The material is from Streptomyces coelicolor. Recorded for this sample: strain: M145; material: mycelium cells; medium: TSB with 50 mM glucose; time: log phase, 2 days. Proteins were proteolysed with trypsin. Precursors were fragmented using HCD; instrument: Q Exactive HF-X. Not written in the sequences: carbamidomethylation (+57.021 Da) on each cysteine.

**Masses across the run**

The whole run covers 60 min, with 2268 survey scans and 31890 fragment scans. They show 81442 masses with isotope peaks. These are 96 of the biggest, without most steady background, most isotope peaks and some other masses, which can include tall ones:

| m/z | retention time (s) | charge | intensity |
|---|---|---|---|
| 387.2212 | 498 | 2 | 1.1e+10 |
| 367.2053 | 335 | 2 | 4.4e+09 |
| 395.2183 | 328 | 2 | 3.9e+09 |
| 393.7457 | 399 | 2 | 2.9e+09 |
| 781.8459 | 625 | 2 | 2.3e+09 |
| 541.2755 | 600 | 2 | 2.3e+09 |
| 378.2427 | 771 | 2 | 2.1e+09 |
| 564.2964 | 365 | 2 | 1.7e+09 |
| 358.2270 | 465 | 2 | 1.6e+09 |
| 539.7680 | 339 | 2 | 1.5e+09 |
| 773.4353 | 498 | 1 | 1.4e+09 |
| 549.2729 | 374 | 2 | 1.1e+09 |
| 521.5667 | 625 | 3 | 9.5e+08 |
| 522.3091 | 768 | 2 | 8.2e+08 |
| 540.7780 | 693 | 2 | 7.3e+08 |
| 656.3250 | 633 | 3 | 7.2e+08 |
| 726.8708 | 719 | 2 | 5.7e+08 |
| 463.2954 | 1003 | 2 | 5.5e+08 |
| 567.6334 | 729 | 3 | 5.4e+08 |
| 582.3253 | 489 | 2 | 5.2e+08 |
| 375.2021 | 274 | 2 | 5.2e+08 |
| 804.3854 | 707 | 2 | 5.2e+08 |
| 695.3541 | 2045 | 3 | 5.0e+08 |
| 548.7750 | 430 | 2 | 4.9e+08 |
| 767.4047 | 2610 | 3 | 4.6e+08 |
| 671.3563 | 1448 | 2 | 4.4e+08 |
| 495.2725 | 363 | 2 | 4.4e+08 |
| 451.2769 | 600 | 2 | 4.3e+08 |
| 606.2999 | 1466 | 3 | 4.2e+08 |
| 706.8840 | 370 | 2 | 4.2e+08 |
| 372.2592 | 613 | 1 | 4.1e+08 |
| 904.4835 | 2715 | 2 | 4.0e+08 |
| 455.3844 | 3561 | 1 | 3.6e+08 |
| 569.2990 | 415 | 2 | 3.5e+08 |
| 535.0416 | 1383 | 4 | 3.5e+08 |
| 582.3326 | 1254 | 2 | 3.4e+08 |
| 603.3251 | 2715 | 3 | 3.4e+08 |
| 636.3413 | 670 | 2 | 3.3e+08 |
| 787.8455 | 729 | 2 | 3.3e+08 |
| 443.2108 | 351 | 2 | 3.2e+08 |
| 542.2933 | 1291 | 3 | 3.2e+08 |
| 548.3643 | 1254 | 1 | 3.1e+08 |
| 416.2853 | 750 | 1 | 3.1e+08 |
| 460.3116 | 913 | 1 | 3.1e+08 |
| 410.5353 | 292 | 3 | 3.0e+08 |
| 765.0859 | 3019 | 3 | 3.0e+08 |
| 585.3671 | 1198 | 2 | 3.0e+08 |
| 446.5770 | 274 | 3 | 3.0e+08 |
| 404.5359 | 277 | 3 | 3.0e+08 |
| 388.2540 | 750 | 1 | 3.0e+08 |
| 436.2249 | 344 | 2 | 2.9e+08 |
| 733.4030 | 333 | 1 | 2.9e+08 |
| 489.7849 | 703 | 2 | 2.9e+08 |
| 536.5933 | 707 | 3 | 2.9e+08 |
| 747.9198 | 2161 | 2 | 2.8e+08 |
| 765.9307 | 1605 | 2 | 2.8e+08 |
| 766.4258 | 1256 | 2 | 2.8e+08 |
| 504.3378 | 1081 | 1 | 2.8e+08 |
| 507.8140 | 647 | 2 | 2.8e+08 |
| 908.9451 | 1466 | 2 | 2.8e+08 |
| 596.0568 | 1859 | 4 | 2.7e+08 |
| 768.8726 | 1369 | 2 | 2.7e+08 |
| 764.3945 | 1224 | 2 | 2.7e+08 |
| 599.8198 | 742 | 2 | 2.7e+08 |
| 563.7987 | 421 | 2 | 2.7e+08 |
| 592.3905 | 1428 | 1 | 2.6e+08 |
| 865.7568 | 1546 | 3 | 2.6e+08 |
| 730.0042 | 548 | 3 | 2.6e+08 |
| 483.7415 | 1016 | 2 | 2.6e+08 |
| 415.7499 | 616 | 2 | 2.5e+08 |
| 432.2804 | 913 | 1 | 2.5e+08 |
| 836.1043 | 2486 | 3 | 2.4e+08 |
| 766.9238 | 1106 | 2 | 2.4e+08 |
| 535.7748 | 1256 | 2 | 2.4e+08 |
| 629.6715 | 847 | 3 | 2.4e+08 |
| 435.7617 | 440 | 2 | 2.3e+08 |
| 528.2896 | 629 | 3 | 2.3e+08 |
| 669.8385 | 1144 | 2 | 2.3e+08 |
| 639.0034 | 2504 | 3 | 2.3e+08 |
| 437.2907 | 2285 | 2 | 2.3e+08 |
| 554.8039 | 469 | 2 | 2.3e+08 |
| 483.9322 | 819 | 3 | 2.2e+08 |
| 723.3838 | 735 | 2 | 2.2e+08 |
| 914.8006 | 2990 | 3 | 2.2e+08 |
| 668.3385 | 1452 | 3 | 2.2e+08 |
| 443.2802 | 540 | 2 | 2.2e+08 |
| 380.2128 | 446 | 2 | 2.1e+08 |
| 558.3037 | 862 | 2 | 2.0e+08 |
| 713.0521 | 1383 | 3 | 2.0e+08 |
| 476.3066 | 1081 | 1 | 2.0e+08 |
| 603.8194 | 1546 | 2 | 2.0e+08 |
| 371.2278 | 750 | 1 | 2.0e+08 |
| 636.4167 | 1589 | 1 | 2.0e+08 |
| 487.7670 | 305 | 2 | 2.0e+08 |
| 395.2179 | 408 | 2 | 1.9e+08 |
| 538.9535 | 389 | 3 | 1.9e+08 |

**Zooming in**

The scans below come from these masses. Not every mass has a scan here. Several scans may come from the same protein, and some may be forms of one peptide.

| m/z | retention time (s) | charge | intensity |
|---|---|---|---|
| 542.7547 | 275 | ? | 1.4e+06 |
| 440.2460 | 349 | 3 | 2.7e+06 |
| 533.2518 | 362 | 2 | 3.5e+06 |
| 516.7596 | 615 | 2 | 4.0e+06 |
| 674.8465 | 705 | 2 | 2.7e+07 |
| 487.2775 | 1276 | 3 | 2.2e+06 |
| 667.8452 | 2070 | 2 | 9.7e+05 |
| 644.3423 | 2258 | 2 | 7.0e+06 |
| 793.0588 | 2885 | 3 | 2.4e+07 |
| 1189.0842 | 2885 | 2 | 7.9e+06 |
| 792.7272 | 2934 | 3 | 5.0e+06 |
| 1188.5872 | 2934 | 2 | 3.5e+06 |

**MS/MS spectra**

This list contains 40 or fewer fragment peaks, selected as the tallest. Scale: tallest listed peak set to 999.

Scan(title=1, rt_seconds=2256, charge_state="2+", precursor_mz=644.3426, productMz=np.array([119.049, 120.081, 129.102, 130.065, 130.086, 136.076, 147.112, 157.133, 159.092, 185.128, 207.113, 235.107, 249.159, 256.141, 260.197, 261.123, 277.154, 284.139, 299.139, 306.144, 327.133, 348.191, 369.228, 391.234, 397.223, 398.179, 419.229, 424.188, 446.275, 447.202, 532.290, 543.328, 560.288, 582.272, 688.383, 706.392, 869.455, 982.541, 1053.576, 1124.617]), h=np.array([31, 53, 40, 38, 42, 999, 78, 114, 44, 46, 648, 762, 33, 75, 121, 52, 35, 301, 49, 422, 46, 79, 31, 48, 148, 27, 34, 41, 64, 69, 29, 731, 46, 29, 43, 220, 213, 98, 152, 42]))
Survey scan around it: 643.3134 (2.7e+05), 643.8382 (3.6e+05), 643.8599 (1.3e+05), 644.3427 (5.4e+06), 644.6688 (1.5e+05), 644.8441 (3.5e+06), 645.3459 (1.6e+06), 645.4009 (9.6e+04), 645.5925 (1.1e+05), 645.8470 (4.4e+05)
Peak assignments: y(1) at 147.112, y(2) at 260.197, y(3) at 446.275, y(4) at 543.328, y(5) at 706.392, y(6) at 869.455, y(7) at 982.541, y(8) at 1053.576, y(9) at 1124.617, b(2) at 235.107, b(3) at 306.144, b(4) at 419.229, y(1)-H2O at 129.102, y(1)-NH3 at 130.086, a(2) at 207.113, a(4) at 391.234, int. AL-CO at 157.133, int. AL at 185.128, int. LY-CO at 249.159, int. YP at 261.123, int. LY at 277.154, int. PW at 284.139, int. YY-CO at 299.139, int. YY at 327.133, int. ALY at 348.191, int. PWI at 397.223, int. YYP at 424.188, int. YPW at 447.202, int. YPWI at 560.288, imm Y at 136.076, imm W at 159.092
Best match: YAALYYPWIK
Reliability: 0.99

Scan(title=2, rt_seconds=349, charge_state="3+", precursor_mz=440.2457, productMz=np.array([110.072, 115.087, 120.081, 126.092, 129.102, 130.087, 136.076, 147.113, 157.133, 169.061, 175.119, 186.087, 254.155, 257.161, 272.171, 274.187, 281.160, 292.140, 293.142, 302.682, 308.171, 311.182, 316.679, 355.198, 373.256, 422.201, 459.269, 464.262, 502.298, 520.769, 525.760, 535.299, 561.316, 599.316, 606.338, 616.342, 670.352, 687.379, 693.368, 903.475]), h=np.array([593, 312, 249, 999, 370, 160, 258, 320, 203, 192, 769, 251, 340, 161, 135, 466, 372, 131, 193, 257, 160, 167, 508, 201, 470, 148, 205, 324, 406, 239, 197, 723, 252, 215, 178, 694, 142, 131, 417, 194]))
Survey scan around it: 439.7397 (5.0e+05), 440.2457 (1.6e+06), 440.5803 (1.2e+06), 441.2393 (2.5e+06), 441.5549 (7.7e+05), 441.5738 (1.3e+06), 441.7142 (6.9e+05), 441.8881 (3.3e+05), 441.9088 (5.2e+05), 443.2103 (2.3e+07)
Peak assignments: y(1) at 175.119, y(2) at 274.187, y(3) at 373.256, y(4) at 502.298, y(5) at 616.342, y(6) at 687.379, b(4) at 464.262, b(5) at 535.299, b(6)^2 at 316.679, y(2)-NH3 at 257.161, y(5)-NH3 at 599.316, y(6)-NH3 at 670.352, a(2) at 129.102, int. AN at 186.087, int. HK(+42.01) at 308.171, imm H at 110.072, imm K(ac)-NH3 at 126.092
Best match: GVHK(+42.01)APANEVVR
Reliability: 0.99

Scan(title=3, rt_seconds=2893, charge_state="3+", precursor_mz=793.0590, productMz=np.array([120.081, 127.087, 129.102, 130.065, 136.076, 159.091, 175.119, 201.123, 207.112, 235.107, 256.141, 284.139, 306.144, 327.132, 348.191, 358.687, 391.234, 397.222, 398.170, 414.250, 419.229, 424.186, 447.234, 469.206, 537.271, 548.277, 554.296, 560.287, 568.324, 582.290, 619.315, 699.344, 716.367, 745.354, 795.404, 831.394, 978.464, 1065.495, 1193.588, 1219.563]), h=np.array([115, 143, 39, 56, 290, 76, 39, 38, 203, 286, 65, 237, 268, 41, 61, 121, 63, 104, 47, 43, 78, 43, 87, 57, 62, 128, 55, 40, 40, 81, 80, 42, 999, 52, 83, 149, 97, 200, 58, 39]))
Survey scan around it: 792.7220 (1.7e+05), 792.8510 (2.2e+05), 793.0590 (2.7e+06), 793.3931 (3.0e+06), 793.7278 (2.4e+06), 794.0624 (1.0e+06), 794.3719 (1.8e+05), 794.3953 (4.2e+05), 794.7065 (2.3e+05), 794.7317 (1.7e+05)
Relative to scan 1, this peptide measures about 1089.48 Da heavier. Recurring here: that scan's b(2), b(3) and b(4).
Peak assignments: y(1) at 175.119, y(4) at 447.234, y(5) at 548.277, y(6) at 619.315, y(7) at 716.367, y(7)^2 at 358.687, y(8) at 831.394, y(9) at 978.464, y(10) at 1065.495, b(2) at 235.107, b(3) at 306.144, b(4) at 419.229, b(5) at 582.290, b(6) at 745.354, y(7)-NH3 at 699.344, y(11)-NH3 at 1219.563, a(2) at 207.112, a(4) at 391.234, a(5) at 554.296, int. PW at 284.139, int. YY at 327.132, int. ALY at 348.191, int. PWI at 397.222, int. YYP at 424.186, int. LYYP at 537.271, int. YPWI at 560.287, int. PWIK(+43.01) at 568.324, imm F at 120.081, imm Y at 136.076, imm W at 159.091
Best match: YAALYYPWIK(+43.01)SFDPATGQSR
Reliability: 0.85

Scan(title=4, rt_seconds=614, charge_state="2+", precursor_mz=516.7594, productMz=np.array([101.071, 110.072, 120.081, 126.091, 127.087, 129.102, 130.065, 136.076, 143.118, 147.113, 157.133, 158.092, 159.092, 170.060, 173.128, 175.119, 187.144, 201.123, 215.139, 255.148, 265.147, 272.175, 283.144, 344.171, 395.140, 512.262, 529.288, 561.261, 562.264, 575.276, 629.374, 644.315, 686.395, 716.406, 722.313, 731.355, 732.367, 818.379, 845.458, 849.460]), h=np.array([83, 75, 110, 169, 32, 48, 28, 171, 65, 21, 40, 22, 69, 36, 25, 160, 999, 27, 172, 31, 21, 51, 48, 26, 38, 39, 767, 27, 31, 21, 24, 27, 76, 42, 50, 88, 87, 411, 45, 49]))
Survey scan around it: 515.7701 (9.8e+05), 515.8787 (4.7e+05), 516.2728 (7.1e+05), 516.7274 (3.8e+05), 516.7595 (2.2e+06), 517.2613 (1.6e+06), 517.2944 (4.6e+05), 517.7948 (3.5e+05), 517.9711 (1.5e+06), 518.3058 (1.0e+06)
Peak assignments: y(1) at 175.119, y(4) at 529.288, y(4)^2 at 265.147, y(5) at 644.315, y(7) at 818.379, b(2) at 215.139, y(1)-NH3 at 158.092, y(2)-NH3 at 344.171, y(4)-NH3 at 512.262, a(2) at 187.144, int. LS-CO at 173.128, int. LS at 201.123, imm W at 159.092
Best match: TLSSDPAWR
Reliability: 0.99

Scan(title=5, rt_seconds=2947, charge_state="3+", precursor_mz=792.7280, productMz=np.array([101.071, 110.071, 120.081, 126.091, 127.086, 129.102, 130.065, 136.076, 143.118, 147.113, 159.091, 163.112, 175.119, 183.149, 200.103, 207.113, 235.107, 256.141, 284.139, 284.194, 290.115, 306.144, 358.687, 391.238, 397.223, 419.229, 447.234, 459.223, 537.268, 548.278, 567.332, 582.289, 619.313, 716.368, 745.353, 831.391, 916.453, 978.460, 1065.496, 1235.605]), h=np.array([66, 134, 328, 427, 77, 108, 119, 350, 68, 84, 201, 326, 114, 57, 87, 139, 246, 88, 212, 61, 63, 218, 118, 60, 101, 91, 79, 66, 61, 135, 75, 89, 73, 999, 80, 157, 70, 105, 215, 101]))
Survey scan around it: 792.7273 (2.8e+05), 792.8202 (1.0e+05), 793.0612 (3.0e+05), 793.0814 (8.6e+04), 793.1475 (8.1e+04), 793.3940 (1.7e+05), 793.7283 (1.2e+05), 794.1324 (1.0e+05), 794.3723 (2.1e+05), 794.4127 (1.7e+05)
Compared with scan 3, this peptide measures about 0.99 Da lighter. The peaks in common include that scan's y(4), y(5), y(6), y(7), y(7)^2, y(8), y(9) and y(10).
Peak assignments: y(1) at 175.119, y(4) at 447.234, y(5) at 548.278, y(6) at 619.313, y(7) at 716.368, y(7)^2 at 358.687, y(8) at 831.391, y(9) at 978.460, y(10) at 1065.496, y(11) at 1235.605, b(2) at 235.107, b(3) at 306.144, b(4) at 419.229, b(5) at 582.289, b(6) at 745.353, a(2) at 207.113, int. PW at 284.139, int. IK(+42.01) at 284.194, int. PWI at 397.223, int. LYYP at 537.268, int. PWIK(+42.01) at 567.332, imm Q at 101.071, imm F at 120.081, imm K(ac)-NH3 at 126.091, imm Y at 136.076, imm K(ac) at 143.118, imm W at 159.091
Best match: YAALYYPWIK(+42.01)SFDPATGQSR
Reliability: 0.99

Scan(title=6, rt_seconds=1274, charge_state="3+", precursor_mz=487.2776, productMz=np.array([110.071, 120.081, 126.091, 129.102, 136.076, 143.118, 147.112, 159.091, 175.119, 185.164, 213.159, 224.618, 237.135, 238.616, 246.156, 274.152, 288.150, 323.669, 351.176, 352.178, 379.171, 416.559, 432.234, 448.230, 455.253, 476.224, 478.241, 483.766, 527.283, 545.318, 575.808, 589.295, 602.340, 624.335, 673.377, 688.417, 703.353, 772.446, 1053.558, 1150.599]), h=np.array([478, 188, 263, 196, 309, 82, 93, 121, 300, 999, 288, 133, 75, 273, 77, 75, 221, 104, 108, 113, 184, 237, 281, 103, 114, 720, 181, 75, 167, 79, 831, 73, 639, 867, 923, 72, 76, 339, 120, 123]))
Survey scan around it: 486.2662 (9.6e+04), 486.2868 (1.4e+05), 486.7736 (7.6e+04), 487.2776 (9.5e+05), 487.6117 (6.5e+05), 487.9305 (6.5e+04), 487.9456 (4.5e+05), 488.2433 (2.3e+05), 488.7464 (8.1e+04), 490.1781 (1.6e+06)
Peak assignments: y(1) at 175.119, y(2) at 246.156, y(3) at 432.234, y(4) at 545.318, y(5) at 602.340, y(6) at 673.377, y(7) at 772.446, y(8)^2 at 455.253, y(9)^2 at 483.766, y(10) at 1053.558, y(10)^2 at 527.283, y(11) at 1150.599, y(11)^2 at 575.808, y(12)^2 at 624.335, y(12)^3 at 416.559, b(2) at 213.159, a(2) at 185.164, int. HV at 237.135, int. PSGH at 379.171, int. PPSGH at 476.224, int. PSGHV at 478.241, imm H at 110.071, imm W at 159.091
Best match: LVPPSGHVAGIWAR
Reliability: 0.99

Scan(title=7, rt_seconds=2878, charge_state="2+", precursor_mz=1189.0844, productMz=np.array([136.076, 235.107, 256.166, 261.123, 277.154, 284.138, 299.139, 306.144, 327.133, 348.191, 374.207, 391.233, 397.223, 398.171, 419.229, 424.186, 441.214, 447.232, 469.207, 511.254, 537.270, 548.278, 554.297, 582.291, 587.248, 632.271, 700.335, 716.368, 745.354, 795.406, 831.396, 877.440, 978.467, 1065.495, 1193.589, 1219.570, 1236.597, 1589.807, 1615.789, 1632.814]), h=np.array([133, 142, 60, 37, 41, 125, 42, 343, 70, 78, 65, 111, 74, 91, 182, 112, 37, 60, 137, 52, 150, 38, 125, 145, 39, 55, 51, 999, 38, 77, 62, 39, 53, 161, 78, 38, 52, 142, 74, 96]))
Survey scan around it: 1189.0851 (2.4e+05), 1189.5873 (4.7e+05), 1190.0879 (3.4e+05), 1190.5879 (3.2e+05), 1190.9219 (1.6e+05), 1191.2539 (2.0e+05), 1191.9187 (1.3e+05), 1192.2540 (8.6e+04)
The same neutral mass as scan 3, at another charge and at about the same time. Recurring here: that scan's b(5), b(6), y(4), y(5), y(7), y(8), y(9) and y(10).
Peak assignments: y(4) at 447.232, y(5) at 548.278, y(7) at 716.368, y(8) at 831.396, y(9) at 978.467, y(10) at 1065.495, y(11) at 1236.597, y(14) at 1632.814, b(2) at 235.107, b(3) at 306.144, b(4) at 419.229, b(5) at 582.291, b(6) at 745.354, y(11)-NH3 at 1219.570, y(14)-NH3 at 1615.789, a(4) at 391.233, a(5) at 554.297, int. AAL at 256.166, int. YP at 261.123, int. LY at 277.154, int. PW at 284.138, int. YY-CO at 299.139, int. YY at 327.133, int. ALY at 348.191, int. PWI at 397.223, int. YYP at 424.186, int. ALYY at 511.254, int. LYYP at 537.270, imm Y at 136.076
Best match: YAALYYPWIK(+43.01)SFDPATGQSR
Reliability: 0.90

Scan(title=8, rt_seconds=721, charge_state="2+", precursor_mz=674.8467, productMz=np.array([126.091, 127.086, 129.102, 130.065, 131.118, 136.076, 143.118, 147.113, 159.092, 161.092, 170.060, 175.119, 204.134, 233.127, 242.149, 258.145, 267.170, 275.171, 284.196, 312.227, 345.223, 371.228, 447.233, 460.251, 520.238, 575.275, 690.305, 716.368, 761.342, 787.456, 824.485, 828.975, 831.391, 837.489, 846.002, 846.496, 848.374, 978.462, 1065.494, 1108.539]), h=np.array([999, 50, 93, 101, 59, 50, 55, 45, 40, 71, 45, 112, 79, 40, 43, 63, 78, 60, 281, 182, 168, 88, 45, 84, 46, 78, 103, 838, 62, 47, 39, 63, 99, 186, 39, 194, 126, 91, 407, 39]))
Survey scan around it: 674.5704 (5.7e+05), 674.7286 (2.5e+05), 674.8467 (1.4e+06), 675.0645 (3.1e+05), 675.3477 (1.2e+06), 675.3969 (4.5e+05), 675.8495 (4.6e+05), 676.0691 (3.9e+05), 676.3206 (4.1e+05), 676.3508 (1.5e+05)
Relative to scan 5, the neutral mass is about 1027.48 Da lighter. Recurring here: scan 5's y(1), y(4), y(7), y(8), y(9) and y(10).
Peak assignments: y(1) at 175.119, y(4) at 447.233, y(7) at 716.368, y(8) at 831.391, y(9) at 978.462, y(10) at 1065.494, b(2) at 284.196, b(3) at 371.228, b(2)-NH3 at 267.170, int. K(+42.01)SFD at 520.238, imm K(ac)-NH3 at 126.091, imm K(ac) at 143.118
Best match: IK(+42.01)SFDPATGQSR
Reliability: 0.99

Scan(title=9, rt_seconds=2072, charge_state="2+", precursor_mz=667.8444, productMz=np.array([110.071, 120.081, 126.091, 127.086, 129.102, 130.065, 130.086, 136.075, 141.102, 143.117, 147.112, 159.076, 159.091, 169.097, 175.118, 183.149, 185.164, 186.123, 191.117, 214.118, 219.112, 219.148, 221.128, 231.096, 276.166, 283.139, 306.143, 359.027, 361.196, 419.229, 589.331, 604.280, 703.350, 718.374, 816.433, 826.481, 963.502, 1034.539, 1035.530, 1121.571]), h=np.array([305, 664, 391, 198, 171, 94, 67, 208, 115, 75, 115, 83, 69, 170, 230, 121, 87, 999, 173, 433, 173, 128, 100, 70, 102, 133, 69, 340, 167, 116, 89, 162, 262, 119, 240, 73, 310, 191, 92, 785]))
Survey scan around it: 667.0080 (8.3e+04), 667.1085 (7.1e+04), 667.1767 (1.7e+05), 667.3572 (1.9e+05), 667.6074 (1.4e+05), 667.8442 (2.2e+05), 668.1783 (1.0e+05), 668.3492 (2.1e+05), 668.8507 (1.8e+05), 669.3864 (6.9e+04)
Peak assignments: y(1) at 175.118, y(2) at 361.196, y(4) at 604.280, y(5) at 703.350, y(6) at 816.433, y(7) at 963.502, y(8) at 1034.539, y(9) at 1121.571, b(2) at 214.118, b(3)-H2O at 283.139, a(2) at 186.123, int. SA at 159.076, int. AF-CO at 191.117, int. AF at 219.112, int. SAF at 306.143, int. SAFL at 419.229, imm F at 120.081, imm W at 159.091
Best match: NVSAFLVNEWR
Reliability: 0.99

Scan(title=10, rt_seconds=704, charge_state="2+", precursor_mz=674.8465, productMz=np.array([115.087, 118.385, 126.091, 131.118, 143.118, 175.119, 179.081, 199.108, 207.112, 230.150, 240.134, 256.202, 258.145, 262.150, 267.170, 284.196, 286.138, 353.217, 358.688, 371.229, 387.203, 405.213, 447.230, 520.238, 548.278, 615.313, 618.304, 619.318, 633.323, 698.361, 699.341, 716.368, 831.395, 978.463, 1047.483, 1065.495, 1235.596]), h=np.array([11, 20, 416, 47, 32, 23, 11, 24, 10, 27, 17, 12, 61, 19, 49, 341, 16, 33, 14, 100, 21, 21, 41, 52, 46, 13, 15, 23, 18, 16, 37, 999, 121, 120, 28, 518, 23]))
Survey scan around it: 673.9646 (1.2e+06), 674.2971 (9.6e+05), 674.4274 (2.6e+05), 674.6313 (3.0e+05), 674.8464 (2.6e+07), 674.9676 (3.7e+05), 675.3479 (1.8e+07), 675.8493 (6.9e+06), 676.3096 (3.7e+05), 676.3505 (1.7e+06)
Same precursor as scan 8 and at about the same time. Recurring here: that scan's b(2), b(3), y(1), y(4), y(7), y(8), y(9) and y(10).
Peak assignments: y(1) at 175.119, y(2) at 262.150, y(4) at 447.230, y(5) at 548.278, y(6) at 619.318, y(7) at 716.368, y(7)^2 at 358.688, y(8) at 831.395, y(9) at 978.463, y(10) at 1065.495, y(11) at 1235.596, y(11)^2 at 618.304, b(2) at 284.196, b(3) at 371.229, b(5) at 633.323, y(7)-H2O at 698.361, y(7)-NH3 at 699.341, y(10)-H2O at 1047.483, b(2)-NH3 at 267.170, b(3)-H2O at 353.217, b(5)-H2O at 615.313, a(2) at 256.202, int. K(+42.01)S-CO at 230.150, int. K(+42.01)S-H2O at 240.134, int. K(+42.01)S at 258.145, int. K(+42.01)SF-H2O at 387.203, int. K(+42.01)SF at 405.213, int. K(+42.01)SFD at 520.238, imm K(ac)-NH3 at 126.091, imm K(ac) at 143.118
Best match: IK(+42.01)SFDPATGQSR
Reliability: 0.99

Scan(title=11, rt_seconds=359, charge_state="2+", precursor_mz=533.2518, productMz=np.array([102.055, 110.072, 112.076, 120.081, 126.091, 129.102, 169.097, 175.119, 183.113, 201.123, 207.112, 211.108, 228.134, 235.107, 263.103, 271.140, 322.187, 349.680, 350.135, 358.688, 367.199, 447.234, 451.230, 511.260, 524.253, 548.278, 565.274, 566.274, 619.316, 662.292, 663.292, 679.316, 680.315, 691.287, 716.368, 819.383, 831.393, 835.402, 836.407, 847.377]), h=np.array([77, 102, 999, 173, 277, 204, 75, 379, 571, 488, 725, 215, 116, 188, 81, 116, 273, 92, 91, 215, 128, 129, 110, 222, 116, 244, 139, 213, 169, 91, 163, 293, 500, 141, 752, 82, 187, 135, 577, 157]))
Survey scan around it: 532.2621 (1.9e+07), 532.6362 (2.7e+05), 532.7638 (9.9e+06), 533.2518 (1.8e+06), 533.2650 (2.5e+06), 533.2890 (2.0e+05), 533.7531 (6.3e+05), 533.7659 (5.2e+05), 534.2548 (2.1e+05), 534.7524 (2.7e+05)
Against scan 10, this peptide measures about 283.19 Da lighter. Shared peaks include that scan's y(1), y(4), y(5), y(6), y(7), y(7)^2 and y(8). Shifted by that mass: that scan's b(5) to 350.135 (b(3) here).
Peak assignments: y(1) at 175.119, y(4) at 447.234, y(5) at 548.278, y(6) at 619.316, y(7) at 716.368, y(7)^2 at 358.688, y(8) at 831.393, b(2) at 235.107, b(3) at 350.135, y(7)-H2O^2 at 349.680, a(2) at 207.112, imm F at 120.081
Best match: SFDPATGQSR
Reliability: 0.99

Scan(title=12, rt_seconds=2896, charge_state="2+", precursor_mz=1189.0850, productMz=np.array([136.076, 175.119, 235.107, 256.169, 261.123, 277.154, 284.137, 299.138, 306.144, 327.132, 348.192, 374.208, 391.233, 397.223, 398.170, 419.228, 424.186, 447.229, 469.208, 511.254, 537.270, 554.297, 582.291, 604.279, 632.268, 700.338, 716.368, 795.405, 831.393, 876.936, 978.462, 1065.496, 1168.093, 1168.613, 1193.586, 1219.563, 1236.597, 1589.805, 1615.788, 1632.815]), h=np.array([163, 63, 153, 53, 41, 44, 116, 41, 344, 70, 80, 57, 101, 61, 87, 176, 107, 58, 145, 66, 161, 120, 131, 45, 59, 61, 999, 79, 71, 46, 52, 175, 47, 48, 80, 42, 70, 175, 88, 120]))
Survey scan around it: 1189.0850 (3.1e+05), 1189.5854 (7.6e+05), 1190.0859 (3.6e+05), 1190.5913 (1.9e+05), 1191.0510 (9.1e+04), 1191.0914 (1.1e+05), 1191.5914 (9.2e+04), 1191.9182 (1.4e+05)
The same neutral mass as scan 3, at another charge and at about the same time. Recurring here: that scan's b(4), b(5), y(1), y(4), y(7), y(8), y(9) and y(10).
Peak assignments: y(1) at 175.119, y(4) at 447.229, y(7) at 716.368, y(8) at 831.393, y(9) at 978.462, y(10) at 1065.496, y(11) at 1236.597, y(14) at 1632.815, b(2) at 235.107, b(3) at 306.144, b(4) at 419.228, b(5) at 582.291, y(11)-NH3 at 1219.563, y(14)-NH3 at 1615.788, a(4) at 391.233, a(5) at 554.297, int. YP at 261.123, int. LY at 277.154, int. PW at 284.137, int. YY-CO at 299.138, int. YY at 327.132, int. ALY at 348.192, int. PWI at 397.223, int. YYP at 424.186, int. ALYY at 511.254, int. LYYP at 537.270, imm Y at 136.076
Best match: YAALYYPWIK(+43.01)SFDPATGQSR
Reliability: 0.90

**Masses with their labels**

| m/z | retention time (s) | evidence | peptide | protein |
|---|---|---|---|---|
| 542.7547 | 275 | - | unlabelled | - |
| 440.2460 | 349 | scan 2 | GVHK(+42.01)APANEVVR | Phage tail sheath family protein (Q9L0N8) |
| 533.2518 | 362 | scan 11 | SFDPATGQSR | Phage tail sheath family protein (Q9L0N8) |
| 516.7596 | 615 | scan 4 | TLSSDPAWR | Phage tail sheath family protein (Q9L0N8) |
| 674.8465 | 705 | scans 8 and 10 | IK(+42.01)SFDPATGQSR | Phage tail sheath family protein (Q9L0N8) |
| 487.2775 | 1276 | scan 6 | LVPPSGHVAGIWAR | Phage tail sheath family protein (Q9L0N8) |
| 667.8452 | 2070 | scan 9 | NVSAFLVNEWR | Phage tail sheath family protein (Q9L0N8) |
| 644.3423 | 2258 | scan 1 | YAALYYPWIK | Phage tail sheath family protein (Q9L0N8) |
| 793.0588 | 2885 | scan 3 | YAALYYPWIK(+43.01)SFDPATGQSR | Phage tail sheath family protein (Q9L0N8) |
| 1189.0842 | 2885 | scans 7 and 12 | YAALYYPWIK(+43.01)SFDPATGQSR | Phage tail sheath family protein (Q9L0N8) |
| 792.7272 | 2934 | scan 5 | YAALYYPWIK(+42.01)SFDPATGQSR | Phage tail sheath family protein (Q9L0N8) |
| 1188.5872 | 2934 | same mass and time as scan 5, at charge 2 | YAALYYPWIK(+42.01)SFDPATGQSR | Phage tail sheath family protein (Q9L0N8) |

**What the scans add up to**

- Scans 1, 2, 3, 4, 5, 6, 7, 8, 9, 10, 11 and 12: 8 peptides of Phage tail sheath family protein (SCO4253, Q9L0N8). These scans cover residues 325-358, 364-375, 415-423 and 461-471 of its 534 residues.